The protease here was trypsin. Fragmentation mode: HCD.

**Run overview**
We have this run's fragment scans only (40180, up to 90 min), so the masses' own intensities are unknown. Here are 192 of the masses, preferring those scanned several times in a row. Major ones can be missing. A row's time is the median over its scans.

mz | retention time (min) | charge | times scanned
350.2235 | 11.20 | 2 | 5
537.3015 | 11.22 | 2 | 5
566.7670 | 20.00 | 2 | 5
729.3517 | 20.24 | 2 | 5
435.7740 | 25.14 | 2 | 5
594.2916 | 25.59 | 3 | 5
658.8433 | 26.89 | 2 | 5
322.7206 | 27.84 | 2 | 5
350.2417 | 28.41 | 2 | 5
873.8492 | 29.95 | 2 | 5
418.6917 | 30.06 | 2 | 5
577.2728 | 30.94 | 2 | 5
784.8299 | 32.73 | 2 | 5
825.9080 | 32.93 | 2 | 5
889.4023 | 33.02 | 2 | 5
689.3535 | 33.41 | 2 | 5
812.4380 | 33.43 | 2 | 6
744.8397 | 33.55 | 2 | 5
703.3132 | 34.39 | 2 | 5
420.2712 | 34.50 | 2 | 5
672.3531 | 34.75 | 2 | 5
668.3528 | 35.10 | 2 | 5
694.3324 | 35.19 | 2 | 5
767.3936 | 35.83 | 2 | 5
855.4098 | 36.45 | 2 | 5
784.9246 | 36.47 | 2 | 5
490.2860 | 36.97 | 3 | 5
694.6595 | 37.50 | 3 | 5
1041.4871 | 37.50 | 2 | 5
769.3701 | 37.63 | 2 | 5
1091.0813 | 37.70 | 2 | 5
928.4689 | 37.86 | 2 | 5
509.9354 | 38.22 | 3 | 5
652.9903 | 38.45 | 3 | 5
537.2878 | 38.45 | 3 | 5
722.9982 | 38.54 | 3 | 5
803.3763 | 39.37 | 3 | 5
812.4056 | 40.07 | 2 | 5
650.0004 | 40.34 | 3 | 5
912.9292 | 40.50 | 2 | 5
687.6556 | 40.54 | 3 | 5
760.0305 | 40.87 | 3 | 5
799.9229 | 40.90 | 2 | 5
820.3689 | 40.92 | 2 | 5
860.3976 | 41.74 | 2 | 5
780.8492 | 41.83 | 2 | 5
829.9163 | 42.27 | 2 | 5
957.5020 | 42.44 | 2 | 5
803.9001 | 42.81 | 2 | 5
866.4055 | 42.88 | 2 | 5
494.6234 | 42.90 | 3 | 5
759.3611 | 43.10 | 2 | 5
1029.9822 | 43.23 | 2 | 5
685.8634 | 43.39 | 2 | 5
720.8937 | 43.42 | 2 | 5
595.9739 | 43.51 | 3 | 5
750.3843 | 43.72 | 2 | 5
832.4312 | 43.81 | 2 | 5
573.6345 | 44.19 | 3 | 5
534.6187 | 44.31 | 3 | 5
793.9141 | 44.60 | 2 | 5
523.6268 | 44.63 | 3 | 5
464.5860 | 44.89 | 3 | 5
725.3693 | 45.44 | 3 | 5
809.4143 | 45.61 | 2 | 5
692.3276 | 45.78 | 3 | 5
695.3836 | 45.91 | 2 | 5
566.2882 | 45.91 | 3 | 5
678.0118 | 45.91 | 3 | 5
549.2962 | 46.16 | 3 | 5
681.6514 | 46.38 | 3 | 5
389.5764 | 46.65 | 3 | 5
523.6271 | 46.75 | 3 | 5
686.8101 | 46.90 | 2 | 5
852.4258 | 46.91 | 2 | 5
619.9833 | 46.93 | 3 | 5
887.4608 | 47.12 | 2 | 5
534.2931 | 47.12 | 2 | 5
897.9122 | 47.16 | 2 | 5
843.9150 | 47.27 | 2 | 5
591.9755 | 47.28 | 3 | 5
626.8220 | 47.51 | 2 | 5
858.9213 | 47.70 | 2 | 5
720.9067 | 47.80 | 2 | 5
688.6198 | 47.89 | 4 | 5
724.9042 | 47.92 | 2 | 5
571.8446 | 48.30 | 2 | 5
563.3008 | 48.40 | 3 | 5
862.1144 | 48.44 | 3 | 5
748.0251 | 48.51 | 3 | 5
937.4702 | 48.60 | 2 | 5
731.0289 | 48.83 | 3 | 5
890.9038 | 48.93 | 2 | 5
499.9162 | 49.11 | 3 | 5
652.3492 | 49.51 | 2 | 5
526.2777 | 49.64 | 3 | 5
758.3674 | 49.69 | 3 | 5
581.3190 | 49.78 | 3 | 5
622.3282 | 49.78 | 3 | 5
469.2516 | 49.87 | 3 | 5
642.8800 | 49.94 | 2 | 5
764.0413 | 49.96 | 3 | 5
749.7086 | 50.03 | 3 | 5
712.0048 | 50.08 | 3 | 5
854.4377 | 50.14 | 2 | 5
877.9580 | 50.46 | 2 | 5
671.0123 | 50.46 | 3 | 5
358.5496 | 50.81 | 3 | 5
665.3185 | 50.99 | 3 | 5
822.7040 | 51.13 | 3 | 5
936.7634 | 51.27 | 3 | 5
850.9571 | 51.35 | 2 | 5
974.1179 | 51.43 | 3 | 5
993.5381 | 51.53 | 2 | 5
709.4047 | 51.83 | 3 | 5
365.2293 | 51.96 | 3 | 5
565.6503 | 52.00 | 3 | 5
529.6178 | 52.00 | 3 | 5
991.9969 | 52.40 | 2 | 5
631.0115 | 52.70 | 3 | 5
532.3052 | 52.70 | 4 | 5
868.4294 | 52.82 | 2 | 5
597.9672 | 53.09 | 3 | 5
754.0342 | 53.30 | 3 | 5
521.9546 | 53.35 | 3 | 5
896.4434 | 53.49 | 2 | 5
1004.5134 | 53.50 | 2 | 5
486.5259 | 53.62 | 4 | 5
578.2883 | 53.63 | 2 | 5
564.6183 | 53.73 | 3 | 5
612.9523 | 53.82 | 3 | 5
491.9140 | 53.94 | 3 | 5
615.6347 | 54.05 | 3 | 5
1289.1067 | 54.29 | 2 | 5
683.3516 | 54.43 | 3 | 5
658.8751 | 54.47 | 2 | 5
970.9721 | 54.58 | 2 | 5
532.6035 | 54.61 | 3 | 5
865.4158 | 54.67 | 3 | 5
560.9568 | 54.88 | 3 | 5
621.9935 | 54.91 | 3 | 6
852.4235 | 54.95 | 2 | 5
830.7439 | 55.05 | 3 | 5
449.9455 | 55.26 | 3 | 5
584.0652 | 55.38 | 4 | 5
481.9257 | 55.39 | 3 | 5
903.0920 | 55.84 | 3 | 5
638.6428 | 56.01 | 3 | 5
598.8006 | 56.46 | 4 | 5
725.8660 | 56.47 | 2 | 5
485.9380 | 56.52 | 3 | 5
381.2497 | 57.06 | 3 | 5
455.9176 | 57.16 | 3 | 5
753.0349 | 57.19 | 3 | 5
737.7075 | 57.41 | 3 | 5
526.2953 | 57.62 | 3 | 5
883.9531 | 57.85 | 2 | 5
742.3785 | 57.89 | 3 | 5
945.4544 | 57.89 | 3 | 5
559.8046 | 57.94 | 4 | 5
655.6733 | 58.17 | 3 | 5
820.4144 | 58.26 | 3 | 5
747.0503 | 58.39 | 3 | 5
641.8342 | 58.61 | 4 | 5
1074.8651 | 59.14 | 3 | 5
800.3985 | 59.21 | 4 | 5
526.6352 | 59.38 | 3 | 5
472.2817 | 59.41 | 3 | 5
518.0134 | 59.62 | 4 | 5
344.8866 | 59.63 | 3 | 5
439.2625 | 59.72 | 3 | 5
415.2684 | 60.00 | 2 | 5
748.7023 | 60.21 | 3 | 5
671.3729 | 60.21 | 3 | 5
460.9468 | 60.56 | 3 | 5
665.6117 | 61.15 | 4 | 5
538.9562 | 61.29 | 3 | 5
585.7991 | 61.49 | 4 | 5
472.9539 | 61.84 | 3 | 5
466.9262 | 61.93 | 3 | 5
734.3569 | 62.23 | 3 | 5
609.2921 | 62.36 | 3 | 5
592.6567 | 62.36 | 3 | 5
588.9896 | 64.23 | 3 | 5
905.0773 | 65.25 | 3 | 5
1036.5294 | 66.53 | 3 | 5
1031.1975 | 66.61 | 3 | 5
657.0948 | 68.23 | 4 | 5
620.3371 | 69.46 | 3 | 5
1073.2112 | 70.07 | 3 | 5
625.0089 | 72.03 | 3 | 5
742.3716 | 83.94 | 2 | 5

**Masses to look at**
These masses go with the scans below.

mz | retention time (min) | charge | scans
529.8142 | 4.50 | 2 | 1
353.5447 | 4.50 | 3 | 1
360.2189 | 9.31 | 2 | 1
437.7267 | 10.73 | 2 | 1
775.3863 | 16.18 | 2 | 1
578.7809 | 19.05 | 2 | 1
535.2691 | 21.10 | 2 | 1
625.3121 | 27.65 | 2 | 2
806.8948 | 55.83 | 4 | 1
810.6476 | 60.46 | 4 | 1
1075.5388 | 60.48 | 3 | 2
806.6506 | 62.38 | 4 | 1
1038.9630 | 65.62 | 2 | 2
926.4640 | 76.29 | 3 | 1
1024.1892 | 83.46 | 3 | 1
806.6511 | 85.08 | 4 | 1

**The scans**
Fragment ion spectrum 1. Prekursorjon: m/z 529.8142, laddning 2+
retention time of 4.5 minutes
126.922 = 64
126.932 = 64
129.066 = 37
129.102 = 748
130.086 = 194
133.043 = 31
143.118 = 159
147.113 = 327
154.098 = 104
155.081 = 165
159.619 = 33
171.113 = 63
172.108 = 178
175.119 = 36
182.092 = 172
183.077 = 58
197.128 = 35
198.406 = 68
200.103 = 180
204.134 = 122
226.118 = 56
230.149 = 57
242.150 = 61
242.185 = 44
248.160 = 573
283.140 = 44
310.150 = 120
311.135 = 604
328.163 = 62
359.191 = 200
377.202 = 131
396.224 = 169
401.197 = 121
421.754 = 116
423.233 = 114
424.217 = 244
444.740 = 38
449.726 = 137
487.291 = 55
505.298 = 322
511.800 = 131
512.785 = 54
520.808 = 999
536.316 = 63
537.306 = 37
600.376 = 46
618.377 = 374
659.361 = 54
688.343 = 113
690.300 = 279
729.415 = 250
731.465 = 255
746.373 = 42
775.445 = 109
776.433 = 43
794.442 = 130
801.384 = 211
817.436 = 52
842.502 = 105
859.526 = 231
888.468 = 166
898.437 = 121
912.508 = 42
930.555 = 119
First choice: QAQIIKETK
Confidence in the match: 99%
Peak labels: 129.10 = y1-H2O | 130.09 = y1-NH3 | 147.11 = y1 | 172.11 = a2 | 182.09 = b2-H2O | 183.08 = b2-NH3 | 200.10 = b2 | 230.15 = y2-H2O | 242.15 = internal-QI | 242.19 = internal-IK | 248.16 = y2 | 310.15 = b3-H2O | 311.14 = b3-NH3 | 328.16 = b3 | 359.19 = y3-H2O | 377.20 = y3 | 421.75 = y7-NH3(2+) | 423.23 = b4-H2O | 424.22 = b4-NH3 | 487.29 = y4-H2O | 505.30 = y4 | 520.81 = precursor-H2O(2+) | 536.32 = b5-H2O | 537.31 = b5-NH3 | 600.38 = y5-H2O | 618.38 = y5 | 731.47 = y6 | 794.44 = b7-NH3 | 842.50 = y7-NH3 | 859.53 = y7 | 912.51 = b8 | 930.56 = y8

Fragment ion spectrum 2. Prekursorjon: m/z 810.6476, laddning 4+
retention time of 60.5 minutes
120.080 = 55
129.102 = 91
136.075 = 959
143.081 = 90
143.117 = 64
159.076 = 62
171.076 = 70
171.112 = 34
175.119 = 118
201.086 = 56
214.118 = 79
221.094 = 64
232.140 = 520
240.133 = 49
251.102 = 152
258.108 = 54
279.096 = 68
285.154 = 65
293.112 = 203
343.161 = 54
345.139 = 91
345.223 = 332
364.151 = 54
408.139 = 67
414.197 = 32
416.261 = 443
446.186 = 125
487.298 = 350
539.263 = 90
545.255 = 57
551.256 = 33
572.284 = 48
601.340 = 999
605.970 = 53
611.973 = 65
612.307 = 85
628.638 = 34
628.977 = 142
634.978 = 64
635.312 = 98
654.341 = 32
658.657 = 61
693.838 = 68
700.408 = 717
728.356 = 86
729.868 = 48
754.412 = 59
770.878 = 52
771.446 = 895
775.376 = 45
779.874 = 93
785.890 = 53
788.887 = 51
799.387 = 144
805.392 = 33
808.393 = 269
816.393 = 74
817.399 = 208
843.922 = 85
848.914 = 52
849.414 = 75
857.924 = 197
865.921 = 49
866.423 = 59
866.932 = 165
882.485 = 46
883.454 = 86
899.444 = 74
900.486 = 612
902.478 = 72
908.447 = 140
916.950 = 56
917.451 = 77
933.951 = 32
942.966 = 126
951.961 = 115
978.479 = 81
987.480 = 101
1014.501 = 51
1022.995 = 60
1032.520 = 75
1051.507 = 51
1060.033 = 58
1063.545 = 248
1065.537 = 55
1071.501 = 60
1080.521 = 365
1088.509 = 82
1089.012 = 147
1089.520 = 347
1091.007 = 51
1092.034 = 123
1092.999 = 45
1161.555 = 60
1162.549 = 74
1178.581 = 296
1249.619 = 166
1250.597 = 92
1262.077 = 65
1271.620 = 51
First choice: AAAEAHH(+15.99)KAIGSVDSNGVTSAADYEAVNAALGR
Confidence in the match: 55%
Alternative assignments: AAAEAH(+15.99)HKAIGSVDSNGVTSAADYEAVNAALGR, 10%
Peak labels (best match): 136.08 = imm(Y) | 143.08 = b2 | 143.12 = internal-IG-CO | 159.08 = internal-SA | 171.11 = internal-IG | 175.12 = y1 | 201.09 = internal-AE | 214.12 = b3 | 232.14 = y2 | 251.10 = internal-DY-CO | 258.11 = internal-AAD | 279.10 = internal-DY | 285.15 = internal-AVN | 293.11 = internal-YE | 343.16 = b4 | 345.14 = internal-SAAD | 345.22 = y3 | 364.15 = internal-YEA | 408.14 = internal-DYE | 414.20 = b5 | 416.26 = y4 | 487.30 = y5 | 551.26 = b6 | 572.28 = b12-NH3(2+) | 601.34 = y6 | 700.41 = y7 | 754.41 = y8-NH3 | 771.45 = y8 | 866.42 = b18(2+) | 882.49 = y9-H2O | 883.45 = y9-NH3 | 900.49 = y9 | 916.95 = b19(2+) | 917.45 = b19(2+) isotope | 1063.55 = y10 | 1080.52 = precursor(3+) | 1089.01 = b23(2+) | 1089.52 = b23(2+) isotope | 1161.56 = y11-NH3 | 1162.55 = y11-NH3 isotope | 1178.58 = y11 | 1249.62 = y12 | 1262.08 = b26-NH3(2+)

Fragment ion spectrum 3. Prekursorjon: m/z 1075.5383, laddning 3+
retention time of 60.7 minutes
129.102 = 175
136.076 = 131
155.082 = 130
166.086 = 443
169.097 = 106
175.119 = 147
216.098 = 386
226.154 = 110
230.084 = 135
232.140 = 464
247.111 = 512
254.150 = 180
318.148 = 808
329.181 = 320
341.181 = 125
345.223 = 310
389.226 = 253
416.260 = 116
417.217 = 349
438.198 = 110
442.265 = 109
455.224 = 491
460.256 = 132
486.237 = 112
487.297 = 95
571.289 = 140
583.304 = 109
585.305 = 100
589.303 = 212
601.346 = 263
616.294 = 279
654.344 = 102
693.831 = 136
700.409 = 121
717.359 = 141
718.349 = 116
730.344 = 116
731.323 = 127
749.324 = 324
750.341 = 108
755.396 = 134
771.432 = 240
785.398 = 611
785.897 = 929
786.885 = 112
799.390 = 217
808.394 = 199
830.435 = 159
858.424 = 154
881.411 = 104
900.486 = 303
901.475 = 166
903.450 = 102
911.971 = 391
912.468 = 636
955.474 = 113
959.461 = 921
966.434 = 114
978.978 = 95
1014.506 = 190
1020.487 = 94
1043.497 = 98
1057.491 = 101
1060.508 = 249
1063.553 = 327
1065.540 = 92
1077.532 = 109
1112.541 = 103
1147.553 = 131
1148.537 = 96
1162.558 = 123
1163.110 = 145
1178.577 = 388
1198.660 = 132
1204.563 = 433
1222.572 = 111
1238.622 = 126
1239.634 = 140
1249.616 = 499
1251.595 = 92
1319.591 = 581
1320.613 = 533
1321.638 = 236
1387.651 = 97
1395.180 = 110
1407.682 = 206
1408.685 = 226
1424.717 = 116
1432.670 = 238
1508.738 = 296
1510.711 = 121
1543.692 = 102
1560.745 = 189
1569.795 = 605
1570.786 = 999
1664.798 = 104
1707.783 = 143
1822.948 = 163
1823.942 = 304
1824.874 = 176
First choice: AAAEAHHKAIGSVDSNGVTSAADYEAVNAALGR isolated at M+1
Confidence in the match: 90%
Peak labels: 136.08 = imm(Y) | 175.12 = y1 | 232.14 = y2 | 329.18 = internal-AIGS | 345.22 = y3 | 416.26 = y4 | 487.30 = y5 | 601.35 = y6 | 700.41 = y7 | 799.39 = b8-NH3 | 858.42 = b18(2+) | 881.41 = y18-NH3(2+) | 900.49 = y9 | 978.98 = b21-H2O(2+) | 1014.51 = b22-H2O(2+) | 1063.55 = y10 | 1162.56 = b24(2+) | 1178.58 = y11 | 1249.62 = y12 | 1407.68 = y14 | 1408.69 = y14 isotope | 1508.74 = y15

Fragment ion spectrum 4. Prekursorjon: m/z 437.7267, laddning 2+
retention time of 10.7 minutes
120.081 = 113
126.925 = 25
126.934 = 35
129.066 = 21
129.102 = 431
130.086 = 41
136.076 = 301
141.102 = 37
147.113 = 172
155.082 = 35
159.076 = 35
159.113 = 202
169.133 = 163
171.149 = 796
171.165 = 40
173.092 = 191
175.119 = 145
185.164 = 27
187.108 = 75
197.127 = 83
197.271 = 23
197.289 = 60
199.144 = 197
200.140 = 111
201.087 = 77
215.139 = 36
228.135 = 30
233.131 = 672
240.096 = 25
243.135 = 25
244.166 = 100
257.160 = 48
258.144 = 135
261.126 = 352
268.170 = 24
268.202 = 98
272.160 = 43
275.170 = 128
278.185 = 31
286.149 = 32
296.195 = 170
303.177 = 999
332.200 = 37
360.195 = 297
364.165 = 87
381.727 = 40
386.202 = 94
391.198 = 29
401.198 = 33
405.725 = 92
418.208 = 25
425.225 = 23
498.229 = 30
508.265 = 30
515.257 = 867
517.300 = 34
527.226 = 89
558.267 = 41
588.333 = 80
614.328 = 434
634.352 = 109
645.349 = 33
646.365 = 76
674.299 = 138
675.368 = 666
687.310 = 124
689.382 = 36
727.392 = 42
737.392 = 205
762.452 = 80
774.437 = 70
First choice: M(+15.99)IVPDQR
Confidence in the match: 95%
Peak labels: 175.12 = y1 | 197.13 = b2-CH4SO | 233.13 = a2 | 261.13 = b2 | 286.15 = y2-NH3 | 296.20 = b3-CH4SO | 303.18 = y2 | 332.20 = a3 | 360.20 = b3 | 405.73 = precursor-CH4SO(2+) | 418.21 = y3 | 498.23 = y4-NH3 | 515.26 = y4 | 614.33 = y5

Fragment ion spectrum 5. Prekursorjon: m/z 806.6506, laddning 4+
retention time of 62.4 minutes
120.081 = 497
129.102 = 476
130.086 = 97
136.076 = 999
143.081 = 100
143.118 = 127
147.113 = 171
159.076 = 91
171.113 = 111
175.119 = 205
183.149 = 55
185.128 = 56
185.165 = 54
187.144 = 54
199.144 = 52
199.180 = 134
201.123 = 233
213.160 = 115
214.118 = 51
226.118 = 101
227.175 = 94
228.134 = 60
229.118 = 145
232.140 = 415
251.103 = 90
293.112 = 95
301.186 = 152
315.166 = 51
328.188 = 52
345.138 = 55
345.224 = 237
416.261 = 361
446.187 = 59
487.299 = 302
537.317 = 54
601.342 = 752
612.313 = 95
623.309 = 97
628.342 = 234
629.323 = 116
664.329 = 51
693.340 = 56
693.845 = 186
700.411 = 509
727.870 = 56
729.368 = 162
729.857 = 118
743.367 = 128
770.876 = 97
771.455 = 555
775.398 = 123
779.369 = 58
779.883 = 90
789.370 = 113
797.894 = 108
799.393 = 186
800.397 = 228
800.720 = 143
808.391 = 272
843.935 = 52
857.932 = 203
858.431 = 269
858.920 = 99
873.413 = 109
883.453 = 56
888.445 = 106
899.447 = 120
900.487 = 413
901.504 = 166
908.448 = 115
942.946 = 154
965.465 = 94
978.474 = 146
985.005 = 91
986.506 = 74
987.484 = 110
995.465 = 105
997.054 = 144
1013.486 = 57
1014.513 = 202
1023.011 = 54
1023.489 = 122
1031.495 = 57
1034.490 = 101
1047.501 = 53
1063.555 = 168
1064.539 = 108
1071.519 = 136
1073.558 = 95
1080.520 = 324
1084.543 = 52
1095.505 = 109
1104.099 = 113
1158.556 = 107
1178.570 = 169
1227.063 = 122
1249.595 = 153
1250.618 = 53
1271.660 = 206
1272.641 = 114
First choice: AAAEAHHKAIGSVDSNGVTSAADYEAVNAALGR
Confidence in the match: 90%
Peak labels: 136.08 = imm(Y) | 143.08 = b2 | 143.12 = internal-IG-CO | 159.08 = internal-SA | 171.11 = internal-IG | 175.12 = y1 | 185.13 = internal-AI | 201.12 = internal-VT | 214.12 = b3 | 232.14 = y2 | 293.11 = internal-YE | 345.14 = internal-SAAD | 345.22 = y3 | 416.26 = y4 | 487.30 = y5 | 601.34 = y6 | 700.41 = y7 | 771.46 = y8 | 799.39 = b8-NH3 | 858.43 = b18(2+) | 883.45 = y9-NH3 | 900.49 = y9 | 1014.51 = b22-H2O(2+) | 1023.49 = b22(2+) | 1031.50 = y21-H2O(2+) | 1063.56 = y10 | 1178.57 = y11 | 1227.06 = b25(2+)

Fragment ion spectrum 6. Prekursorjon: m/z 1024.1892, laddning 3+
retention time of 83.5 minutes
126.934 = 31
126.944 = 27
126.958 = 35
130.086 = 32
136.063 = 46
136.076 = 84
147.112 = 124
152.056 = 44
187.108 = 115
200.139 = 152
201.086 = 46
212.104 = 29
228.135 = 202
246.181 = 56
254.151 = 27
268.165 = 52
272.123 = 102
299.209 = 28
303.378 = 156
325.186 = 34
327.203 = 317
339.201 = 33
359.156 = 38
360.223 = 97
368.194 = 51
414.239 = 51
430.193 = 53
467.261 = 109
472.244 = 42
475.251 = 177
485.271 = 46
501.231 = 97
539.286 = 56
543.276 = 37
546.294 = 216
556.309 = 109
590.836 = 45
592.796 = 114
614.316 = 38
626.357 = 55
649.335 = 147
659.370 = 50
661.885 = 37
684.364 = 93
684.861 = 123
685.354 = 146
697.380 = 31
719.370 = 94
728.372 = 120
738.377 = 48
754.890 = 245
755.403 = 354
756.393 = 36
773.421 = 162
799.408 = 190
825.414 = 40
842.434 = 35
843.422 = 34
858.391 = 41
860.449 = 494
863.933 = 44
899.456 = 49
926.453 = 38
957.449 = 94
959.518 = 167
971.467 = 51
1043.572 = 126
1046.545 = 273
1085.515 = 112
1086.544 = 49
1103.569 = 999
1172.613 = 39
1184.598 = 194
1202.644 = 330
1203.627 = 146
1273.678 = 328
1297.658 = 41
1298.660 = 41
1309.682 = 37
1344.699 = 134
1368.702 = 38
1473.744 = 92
First choice: NLVSAAQASQDVLASAAEAAVGSVSNLADNVK
Confidence in the match: 99%
Peak labels: 130.09 = y1-NH3 | 147.11 = y1 | 187.11 = internal-VS | 200.14 = a2 | 201.09 = internal-AE | 228.14 = b2 | 246.18 = y2 | 272.12 = internal-AAE | 299.21 = a3 | 327.20 = b3 | 359.16 = internal-SAAE | 360.22 = y3 | 414.24 = b4 | 430.19 = internal-SQDV | 467.26 = b5-H2O | 475.25 = y4 | 485.27 = b5 | 539.29 = b6-NH3 | 543.28 = y11-H2O(2+) | 546.29 = y5 | 556.31 = b6 | 659.37 = y6 | 684.36 = b7 | 728.37 = y15-H2O(2+) | 738.38 = b8-NH3 | 755.40 = b8 | 756.39 = y7-NH3 | 773.42 = y7 | 799.41 = y17-H2O(2+) | 825.41 = b9-NH3 | 842.43 = b9 | 843.42 = y8-NH3 | 860.45 = y8 | 959.52 = y9 | 1046.55 = y10 | 1085.52 = b11 | 1086.54 = y11-NH3 | 1103.57 = y11 | 1184.60 = b12 | 1202.64 = y12 | 1273.68 = y13 | 1297.66 = b13 | 1298.66 = b13 isotope | 1344.70 = y14 | 1368.70 = b14 | 1473.74 = y15

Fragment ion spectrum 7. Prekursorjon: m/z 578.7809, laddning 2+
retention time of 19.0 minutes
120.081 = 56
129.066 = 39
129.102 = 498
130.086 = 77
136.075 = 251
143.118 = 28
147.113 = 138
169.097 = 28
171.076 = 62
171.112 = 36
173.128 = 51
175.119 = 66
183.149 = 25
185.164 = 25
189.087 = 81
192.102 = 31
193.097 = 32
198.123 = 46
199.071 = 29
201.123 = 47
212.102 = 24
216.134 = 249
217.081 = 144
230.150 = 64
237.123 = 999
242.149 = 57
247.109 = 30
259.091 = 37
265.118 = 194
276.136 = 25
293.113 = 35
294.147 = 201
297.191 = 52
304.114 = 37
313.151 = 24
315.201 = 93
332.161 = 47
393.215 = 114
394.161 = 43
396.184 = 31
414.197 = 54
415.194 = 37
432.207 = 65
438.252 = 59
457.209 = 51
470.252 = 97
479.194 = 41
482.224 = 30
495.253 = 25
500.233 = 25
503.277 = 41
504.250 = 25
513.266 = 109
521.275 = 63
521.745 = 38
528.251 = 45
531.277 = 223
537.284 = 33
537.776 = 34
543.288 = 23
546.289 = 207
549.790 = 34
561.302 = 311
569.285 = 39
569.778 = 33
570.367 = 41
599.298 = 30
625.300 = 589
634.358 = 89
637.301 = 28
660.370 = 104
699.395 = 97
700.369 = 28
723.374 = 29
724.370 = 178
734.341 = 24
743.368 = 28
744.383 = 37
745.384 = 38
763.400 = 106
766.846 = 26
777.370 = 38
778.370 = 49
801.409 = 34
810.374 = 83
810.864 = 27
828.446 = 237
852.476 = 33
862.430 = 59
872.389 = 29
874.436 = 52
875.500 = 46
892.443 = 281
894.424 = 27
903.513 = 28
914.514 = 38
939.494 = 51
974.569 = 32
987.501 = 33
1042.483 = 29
First choice: TYEELQVM(+15.99)K
Confidence in the match: 99%
Peak labels: 129.10 = y1-H2O | 130.09 = y1-NH3 | 136.08 = imm(Y) | 147.11 = y1 | 230.15 = y2-CH4SO | 237.12 = a2 | 247.11 = b2-H2O | 265.12 = b2 | 276.14 = y2-H2O | 294.15 = y2 | 393.22 = y3 | 394.16 = b3 | 500.23 = internal-EELQ | 504.25 = y4-NH3 | 521.28 = y4 | 569.78 = precursor-H2O(2+) | 634.36 = y5 | 745.38 = y6-H2O | 763.40 = y6 | 828.45 = y7-CH4SO | 874.44 = y7-H2O | 892.44 = y7

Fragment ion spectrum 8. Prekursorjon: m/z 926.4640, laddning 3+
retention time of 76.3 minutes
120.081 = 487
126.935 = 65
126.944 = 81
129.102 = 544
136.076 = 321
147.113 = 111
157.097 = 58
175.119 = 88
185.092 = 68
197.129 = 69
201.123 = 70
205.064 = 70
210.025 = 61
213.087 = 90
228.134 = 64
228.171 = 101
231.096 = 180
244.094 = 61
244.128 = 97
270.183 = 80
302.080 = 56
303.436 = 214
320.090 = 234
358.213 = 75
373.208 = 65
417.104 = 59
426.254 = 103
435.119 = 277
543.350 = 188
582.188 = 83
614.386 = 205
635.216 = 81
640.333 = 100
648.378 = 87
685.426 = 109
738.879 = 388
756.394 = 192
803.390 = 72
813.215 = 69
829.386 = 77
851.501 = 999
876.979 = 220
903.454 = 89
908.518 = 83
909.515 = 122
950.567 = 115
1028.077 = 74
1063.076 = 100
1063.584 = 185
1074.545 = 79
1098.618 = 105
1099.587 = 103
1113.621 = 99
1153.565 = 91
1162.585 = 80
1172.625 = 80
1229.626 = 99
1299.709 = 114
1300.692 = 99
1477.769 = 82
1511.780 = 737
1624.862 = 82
First choice: DGM(+15.99)DFAATTVKLPDGEYVPFLFTVK
Confidence in the match: 99%
Peak labels: 120.08 = imm(F) | 129.10 = y1-H2O | 136.08 = imm(Y) | 147.11 = y1 | 185.09 = internal-PD-CO | 197.13 = internal-VP | 201.12 = internal-TV | 205.06 = internal-GM(+15.99) | 213.09 = internal-PD | 228.17 = y2-H2O | 244.13 = internal-AAT | 302.08 = b3-H2O | 320.09 = b3 | 358.21 = internal-PFL | 373.21 = internal-ATTV | 417.10 = b4-H2O | 426.25 = y7(2+) | 435.12 = b4 | 582.19 = b5 | 635.22 = b6-H2O | 756.39 = y13(2+) | 851.50 = y7 | 876.98 = y15(2+) | 950.57 = y8 | 1063.08 = y19(2+) | 1063.58 = y19(2+) isotope | 1098.62 = y20(2+) | 1113.62 = y9 | 1229.63 = y22(2+) | 1299.71 = y11 | 1511.78 = y13 | 1624.86 = y14

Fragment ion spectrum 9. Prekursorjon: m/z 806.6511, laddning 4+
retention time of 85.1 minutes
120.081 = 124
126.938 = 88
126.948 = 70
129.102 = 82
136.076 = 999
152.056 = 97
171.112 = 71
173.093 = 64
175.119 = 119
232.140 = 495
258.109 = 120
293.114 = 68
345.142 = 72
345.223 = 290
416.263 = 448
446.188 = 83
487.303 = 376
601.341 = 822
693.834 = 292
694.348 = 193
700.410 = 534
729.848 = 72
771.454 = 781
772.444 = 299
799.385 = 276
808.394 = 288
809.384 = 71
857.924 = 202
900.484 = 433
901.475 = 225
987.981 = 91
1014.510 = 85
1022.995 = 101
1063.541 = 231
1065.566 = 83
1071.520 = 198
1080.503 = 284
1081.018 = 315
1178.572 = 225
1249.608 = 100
Same precursor as scan 5, but 23 min later. Recurring here: scan 5's y4, y5, y6, y7, y8, y9, y10 and y11.
First choice: AAAEAHHKAIGSVDSNGVTSAADYEAVNAALGR
Confidence in the match: 90%
Peak labels: 136.08 = imm(Y) | 171.11 = internal-IG | 175.12 = y1 | 232.14 = y2 | 258.11 = internal-AAD | 293.11 = internal-YE | 345.14 = internal-SAAD | 345.22 = y3 | 416.26 = y4 | 487.30 = y5 | 601.34 = y6 | 700.41 = y7 | 771.45 = y8 | 799.39 = b8-NH3 | 900.48 = y9 | 987.98 = b21(2+) | 1014.51 = b22-H2O(2+) | 1063.54 = y10 | 1081.02 = b23(2+) | 1178.57 = y11 | 1249.61 = y12

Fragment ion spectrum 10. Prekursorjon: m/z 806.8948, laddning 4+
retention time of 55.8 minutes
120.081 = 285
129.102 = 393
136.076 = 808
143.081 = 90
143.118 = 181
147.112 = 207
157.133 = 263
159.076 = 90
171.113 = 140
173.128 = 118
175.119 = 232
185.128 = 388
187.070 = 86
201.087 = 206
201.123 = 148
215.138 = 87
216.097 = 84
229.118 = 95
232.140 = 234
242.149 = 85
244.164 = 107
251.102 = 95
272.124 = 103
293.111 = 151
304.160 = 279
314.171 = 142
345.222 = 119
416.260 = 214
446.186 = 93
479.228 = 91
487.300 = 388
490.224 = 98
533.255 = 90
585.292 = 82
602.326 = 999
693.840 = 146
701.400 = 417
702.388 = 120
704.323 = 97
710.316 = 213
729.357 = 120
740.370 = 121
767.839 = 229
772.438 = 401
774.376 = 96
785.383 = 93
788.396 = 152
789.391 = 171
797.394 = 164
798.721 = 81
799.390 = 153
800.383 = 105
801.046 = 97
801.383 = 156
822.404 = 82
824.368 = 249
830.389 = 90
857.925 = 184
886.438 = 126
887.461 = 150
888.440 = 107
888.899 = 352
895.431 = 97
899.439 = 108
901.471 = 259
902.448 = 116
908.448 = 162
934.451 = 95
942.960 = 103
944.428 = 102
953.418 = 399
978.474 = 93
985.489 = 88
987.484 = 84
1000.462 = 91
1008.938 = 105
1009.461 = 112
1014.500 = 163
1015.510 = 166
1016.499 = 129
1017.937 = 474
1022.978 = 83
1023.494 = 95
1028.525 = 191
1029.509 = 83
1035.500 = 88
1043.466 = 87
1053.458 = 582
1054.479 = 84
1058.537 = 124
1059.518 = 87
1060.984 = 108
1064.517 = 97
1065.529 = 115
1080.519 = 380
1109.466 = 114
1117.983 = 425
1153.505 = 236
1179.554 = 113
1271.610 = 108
Relative to scan 9, this peptide measures about 0.97 Da heavier. Recurring here: that scan's y1, y2, y3, y4 and y5. Moved by the same mass: scan 9's y6 to 602.33, y7 to 701.40, y8 to 772.44, y9 to 901.47, y10 to 1064.52.
First choice: AAAEAHHKAIGSVDSNGVTSAADYEAVN(+0.98)AALGR
Confidence in the match: 90%
Peak labels: 136.08 = imm(Y) | 143.08 = b2 | 175.12 = y1 | 232.14 = y2 | 242.15 = internal-AIG | 272.12 = internal-AAE | 345.22 = y3 | 416.26 = y4 | 487.30 = y5 | 533.26 = b6-H2O | 585.29 = y6-NH3 | 602.33 = y6 | 701.40 = y7 | 772.44 = y8 | 799.39 = b8-NH3 | 800.38 = b17-NH3(2+) | 887.46 = b9 | 901.47 = y9 | 1014.50 = b22-H2O(2+) | 1023.49 = b22(2+) | 1064.52 = y10 | 1065.53 = y10 isotope | 1179.55 = y11

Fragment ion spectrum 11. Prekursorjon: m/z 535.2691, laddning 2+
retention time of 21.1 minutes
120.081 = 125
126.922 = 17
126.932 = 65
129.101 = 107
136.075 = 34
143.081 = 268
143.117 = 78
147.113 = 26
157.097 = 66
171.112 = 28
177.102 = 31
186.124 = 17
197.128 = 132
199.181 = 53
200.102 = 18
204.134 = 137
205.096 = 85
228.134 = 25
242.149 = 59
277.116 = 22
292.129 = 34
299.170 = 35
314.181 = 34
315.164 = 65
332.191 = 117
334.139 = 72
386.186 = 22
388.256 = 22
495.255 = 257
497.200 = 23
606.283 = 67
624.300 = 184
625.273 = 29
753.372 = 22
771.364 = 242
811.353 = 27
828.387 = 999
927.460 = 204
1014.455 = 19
First choice: AAVGFEYQGK
Confidence in the match: 99%
Peak labels: 120.08 = imm(F) | 129.10 = y1-H2O | 136.08 = imm(Y) | 143.08 = b2 | 143.12 = internal-AV-CO | 147.11 = y1 | 157.10 = internal-VG | 171.11 = internal-AV | 177.10 = internal-GF-CO | 186.12 = y2-H2O | 204.13 = y2 | 205.10 = internal-GF | 228.13 = internal-AVG | 242.15 = b3 | 277.12 = internal-FE | 292.13 = internal-YQ | 299.17 = b4 | 314.18 = y3-H2O | 315.16 = y3-NH3 | 332.19 = y3 | 334.14 = internal-GFE | 386.19 = y6(2+) | 495.26 = y4 | 497.20 = internal-GFEY | 606.28 = y5-H2O | 624.30 = y5 | 771.36 = y6 | 811.35 = y7-NH3 | 828.39 = y7 | 927.46 = y8

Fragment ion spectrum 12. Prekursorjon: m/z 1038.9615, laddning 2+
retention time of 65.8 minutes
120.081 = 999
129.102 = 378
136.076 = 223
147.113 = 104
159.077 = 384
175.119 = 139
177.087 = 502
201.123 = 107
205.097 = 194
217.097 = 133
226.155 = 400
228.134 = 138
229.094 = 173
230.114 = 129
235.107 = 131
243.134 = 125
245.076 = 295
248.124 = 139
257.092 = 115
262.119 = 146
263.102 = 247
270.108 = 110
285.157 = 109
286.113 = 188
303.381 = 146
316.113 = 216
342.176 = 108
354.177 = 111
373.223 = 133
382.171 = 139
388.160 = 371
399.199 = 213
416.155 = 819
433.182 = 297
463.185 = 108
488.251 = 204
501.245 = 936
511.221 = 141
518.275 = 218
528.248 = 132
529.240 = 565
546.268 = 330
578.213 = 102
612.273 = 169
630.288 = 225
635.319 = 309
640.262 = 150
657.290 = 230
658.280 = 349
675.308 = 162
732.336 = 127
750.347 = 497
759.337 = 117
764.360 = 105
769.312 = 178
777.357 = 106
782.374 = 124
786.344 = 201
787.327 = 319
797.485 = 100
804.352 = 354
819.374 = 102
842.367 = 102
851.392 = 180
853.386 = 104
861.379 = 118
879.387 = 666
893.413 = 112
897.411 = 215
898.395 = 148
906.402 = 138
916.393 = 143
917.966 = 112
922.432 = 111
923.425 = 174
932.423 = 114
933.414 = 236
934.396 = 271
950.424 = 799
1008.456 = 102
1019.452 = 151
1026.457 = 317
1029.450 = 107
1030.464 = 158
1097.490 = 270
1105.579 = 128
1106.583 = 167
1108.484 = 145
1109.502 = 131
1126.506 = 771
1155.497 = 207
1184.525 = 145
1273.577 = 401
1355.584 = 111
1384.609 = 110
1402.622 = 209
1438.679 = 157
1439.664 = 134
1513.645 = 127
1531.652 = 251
First choice: FGGGNLEEFPKFDFDEASA
Confidence in the match: 99%
Peak labels: 120.08 = imm(F) | 159.08 = y2-H2O | 177.09 = y2 | 205.10 = b2 | 226.16 = internal-PK | 228.13 = internal-NL | 229.09 = internal-GGN | 230.11 = y3-H2O | 235.11 = internal-FD-CO | 243.13 = internal-LE | 245.08 = internal-DE | 248.12 = y3 | 262.12 = b3 | 263.10 = internal-FD | 285.16 = internal-GNL | 286.11 = internal-GGGN | 316.11 = internal-DEA | 342.18 = internal-GGNL | 373.22 = internal-FPK | 416.16 = b5-NH3 | 433.18 = b5 | 463.19 = internal-FDEA | 488.25 = internal-PKFD | 518.28 = a6 | 529.24 = b6-NH3 | 546.27 = b6 | 635.32 = internal-PKFDF | 658.28 = b7-NH3 | 675.31 = b7 | 750.35 = internal-PKFDFD | 786.34 = b8-H2O | 787.33 = b8-NH3 | 804.35 = b8 | 842.37 = b15-NH3(2+) | 906.40 = b16-H2O(2+) | 933.41 = b9-H2O | 934.40 = b9-NH3 | 1029.45 = y9 | 1030.46 = precursor-NH3(2+) | 1108.48 = y10-H2O | 1126.51 = y10 | 1273.58 = y11 | 1384.61 = y12-H2O | 1402.62 = y12 | 1438.68 = b13 | 1513.65 = y13-H2O | 1531.65 = y13

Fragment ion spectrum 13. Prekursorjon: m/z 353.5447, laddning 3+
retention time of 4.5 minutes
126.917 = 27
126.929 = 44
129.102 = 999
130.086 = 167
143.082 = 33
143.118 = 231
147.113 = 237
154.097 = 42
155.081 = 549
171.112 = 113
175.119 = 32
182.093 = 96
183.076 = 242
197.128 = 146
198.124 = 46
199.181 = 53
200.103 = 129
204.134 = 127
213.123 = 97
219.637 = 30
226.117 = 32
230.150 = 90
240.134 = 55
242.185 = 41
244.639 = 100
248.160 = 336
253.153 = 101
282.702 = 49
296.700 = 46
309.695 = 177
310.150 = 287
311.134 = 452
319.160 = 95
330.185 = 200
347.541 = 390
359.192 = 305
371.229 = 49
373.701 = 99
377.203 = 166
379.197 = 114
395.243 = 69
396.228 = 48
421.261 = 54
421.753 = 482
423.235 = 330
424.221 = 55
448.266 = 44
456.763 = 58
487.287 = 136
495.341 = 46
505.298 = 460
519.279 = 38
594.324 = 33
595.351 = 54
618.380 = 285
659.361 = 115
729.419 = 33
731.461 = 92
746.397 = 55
The same neutral mass as scan 1, in a different charge state and at about the same time. Recurring here: scan 1's b2, y1, y2, y3, y4, y5 and y6.
First choice: QAQIIKETK
Confidence in the match: 99%
Peak labels: 129.10 = y1-H2O | 130.09 = y1-NH3 | 147.11 = y1 | 182.09 = b2-H2O | 183.08 = b2-NH3 | 200.10 = b2 | 230.15 = y2-H2O | 242.19 = internal-IK | 244.64 = y4-NH3(2+) | 248.16 = y2 | 253.15 = y4(2+) | 309.70 = y5(2+) | 310.15 = b3-H2O | 311.13 = b3-NH3 | 347.54 = precursor-H2O(3+) | 359.19 = y3-H2O | 371.23 = internal-IKE | 377.20 = y3 | 421.26 = y7-H2O(2+) | 421.75 = y7-NH3(2+) | 423.24 = b4-H2O | 424.22 = b4-NH3 | 456.76 = b8(2+) | 487.29 = y4-H2O | 505.30 = y4 | 618.38 = y5 | 731.46 = y6

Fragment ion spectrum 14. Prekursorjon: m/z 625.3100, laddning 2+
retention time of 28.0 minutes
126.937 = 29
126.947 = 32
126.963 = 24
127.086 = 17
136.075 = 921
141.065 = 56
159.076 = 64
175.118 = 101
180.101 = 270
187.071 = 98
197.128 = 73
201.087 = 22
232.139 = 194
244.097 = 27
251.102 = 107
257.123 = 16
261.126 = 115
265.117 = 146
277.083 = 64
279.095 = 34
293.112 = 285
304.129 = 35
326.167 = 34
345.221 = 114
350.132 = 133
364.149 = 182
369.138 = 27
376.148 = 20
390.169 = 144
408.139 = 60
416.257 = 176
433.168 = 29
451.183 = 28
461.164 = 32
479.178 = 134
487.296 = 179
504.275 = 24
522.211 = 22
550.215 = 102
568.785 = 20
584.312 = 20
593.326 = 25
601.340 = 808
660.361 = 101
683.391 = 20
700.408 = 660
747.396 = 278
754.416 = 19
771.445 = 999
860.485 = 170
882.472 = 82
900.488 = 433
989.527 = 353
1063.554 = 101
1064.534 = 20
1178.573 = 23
First choice: ADYEAVNAALGR
Confidence in the match: 50%
Alternative assignments: ADYEAVNAAIGR, 50%
Peak labels (best match): 136.08 = imm(Y) | 159.08 = a2 | 175.12 = y1 | 187.07 = b2 | 201.09 = internal-EA | 232.14 = y2 | 251.10 = internal-DY-CO | 257.12 = internal-NAA | 265.12 = internal-YE-CO | 279.10 = internal-DY | 293.11 = internal-YE | 345.22 = y3 | 350.13 = b3 | 364.15 = internal-YEA | 408.14 = internal-DYE | 416.26 = y4 | 451.18 = a4 | 461.16 = b4-H2O | 479.18 = b4 | 487.30 = y5 | 550.22 = b5 | 584.31 = y6-NH3 | 601.34 = y6 | 683.39 = y7-NH3 | 700.41 = y7 | 754.42 = y8-NH3 | 771.45 = y8 | 882.47 = y9-H2O | 900.49 = y9 | 1063.55 = y10 | 1178.57 = y11

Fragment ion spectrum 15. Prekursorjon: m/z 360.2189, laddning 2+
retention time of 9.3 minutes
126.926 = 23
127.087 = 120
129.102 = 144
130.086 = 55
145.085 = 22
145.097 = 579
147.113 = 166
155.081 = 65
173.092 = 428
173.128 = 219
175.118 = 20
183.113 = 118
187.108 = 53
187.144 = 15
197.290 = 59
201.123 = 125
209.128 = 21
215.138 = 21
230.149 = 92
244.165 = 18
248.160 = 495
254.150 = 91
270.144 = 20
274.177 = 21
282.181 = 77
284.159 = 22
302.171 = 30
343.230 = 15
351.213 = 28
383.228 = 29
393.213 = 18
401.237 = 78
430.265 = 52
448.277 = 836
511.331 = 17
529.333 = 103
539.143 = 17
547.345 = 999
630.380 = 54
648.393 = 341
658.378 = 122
First choice: ATVSLTK
Confidence in the match: 85%
Peak labels: 129.10 = y1-H2O | 130.09 = y1-NH3 | 145.10 = a2 | 147.11 = y1 | 155.08 = b2-H2O | 173.09 = b2 | 173.13 = internal-TV-CO | 183.11 = internal-TV-H2O | 187.11 = internal-VS | 187.14 = internal-LT-CO | 201.12 = internal-TV | 215.14 = internal-LT | 230.15 = y2-H2O | 244.17 = a3 | 248.16 = y2 | 254.15 = b3-H2O | 274.18 = y5(2+) | 284.16 = internal-SLT-H2O | 302.17 = internal-SLT | 343.23 = y3-H2O | 351.21 = precursor-H2O(2+) | 401.24 = internal-TVSL | 430.27 = y4-H2O | 448.28 = y4 | 529.33 = y5-H2O | 547.35 = y5 | 630.38 = y6-H2O | 648.39 = y6

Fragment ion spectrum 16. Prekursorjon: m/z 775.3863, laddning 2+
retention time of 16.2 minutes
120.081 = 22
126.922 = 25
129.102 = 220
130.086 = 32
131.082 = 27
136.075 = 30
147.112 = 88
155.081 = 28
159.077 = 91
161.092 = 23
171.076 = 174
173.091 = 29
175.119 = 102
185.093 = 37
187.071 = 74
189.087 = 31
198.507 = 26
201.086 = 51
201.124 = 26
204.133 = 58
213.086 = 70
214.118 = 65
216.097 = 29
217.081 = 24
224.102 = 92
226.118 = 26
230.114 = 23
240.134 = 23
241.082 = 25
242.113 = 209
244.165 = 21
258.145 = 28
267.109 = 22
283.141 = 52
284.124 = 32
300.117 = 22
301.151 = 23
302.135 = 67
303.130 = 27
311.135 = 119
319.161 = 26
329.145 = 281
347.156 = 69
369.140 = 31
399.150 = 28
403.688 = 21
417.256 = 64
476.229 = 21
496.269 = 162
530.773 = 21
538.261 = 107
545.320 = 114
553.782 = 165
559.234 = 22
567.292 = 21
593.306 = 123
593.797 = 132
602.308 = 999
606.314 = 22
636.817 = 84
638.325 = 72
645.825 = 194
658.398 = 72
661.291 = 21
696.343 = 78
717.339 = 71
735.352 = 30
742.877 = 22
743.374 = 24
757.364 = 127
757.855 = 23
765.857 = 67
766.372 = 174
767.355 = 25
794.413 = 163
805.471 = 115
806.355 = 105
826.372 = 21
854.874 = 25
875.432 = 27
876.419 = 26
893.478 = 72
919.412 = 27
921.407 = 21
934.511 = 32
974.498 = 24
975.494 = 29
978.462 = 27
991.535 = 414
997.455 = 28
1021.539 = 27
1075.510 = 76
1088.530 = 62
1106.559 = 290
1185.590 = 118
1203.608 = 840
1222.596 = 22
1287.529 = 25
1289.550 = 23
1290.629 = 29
First choice: GTTSPN(+0.98)GEFLQNRK
Confidence in the match: 99%
Peak labels: 120.08 = imm(F) | 129.10 = y1-H2O | 130.09 = y1-NH3 | 131.08 = a2 | 147.11 = y1 | 159.08 = b2 | 161.09 = internal-TS-CO | 171.08 = internal-TS-H2O | 185.09 = internal-SP | 187.07 = internal-GE | 189.09 = internal-TS | 213.09 = internal-PN(+0.98) | 242.11 = b3-H2O | 300.12 = internal-SPN(+0.98) | 319.16 = a4 | 329.15 = b4-H2O | 347.16 = b4 | 399.15 = internal-PN(+0.98)GE | 417.26 = y3 | 496.27 = y8(2+) | 545.32 = y4 | 553.78 = y9(2+) | 559.23 = b6 | 593.31 = y10-H2O(2+) | 593.80 = y10-NH3(2+) | 602.31 = y10(2+) | 636.82 = y11-H2O(2+) | 645.83 = y11(2+) | 658.40 = y5 | 696.34 = y12(2+) | 766.37 = precursor-H2O(2+) | 805.47 = y6 | 934.51 = y7 | 974.50 = y8-NH3 | 975.49 = y8-NH3 isotope | 991.54 = y8 | 1106.56 = y9 | 1185.59 = y10-H2O | 1203.61 = y10 | 1290.63 = y11

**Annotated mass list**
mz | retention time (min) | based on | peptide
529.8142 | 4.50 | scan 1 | QAQIIKETK
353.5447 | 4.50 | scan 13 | QAQIIKETK
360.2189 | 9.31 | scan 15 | ATVSLTK
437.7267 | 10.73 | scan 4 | M(+15.99)IVPDQR
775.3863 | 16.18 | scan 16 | GTTSPN(+0.98)GEFLQNRK
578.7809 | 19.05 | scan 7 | TYEELQVM(+15.99)K
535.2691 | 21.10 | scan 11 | AAVGFEYQGK
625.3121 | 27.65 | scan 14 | ADYEAVNAALGR (I or L uncertain)
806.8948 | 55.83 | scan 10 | AAAEAHHKAIGSVDSNGVTSAADYEAVN(+0.98)AALGR
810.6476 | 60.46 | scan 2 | AAAEAHH(+15.99)KAIGSVDSNGVTSAADYEAVNAALGR (uncertain)
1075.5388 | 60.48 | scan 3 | AAAEAHHKAIGSVDSNGVTSAADYEAVNAALGR isolated at M+1
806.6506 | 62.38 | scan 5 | AAAEAHHKAIGSVDSNGVTSAADYEAVNAALGR
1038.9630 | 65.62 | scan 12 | FGGGNLEEFPKFDFDEASA
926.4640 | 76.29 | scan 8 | DGM(+15.99)DFAATTVKLPDGEYVPFLFTVK
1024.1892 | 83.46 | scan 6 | NLVSAAQASQDVLASAAEAAVGSVSNLADNVK
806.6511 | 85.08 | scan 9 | AAAEAHHKAIGSVDSNGVTSAADYEAVNAALGR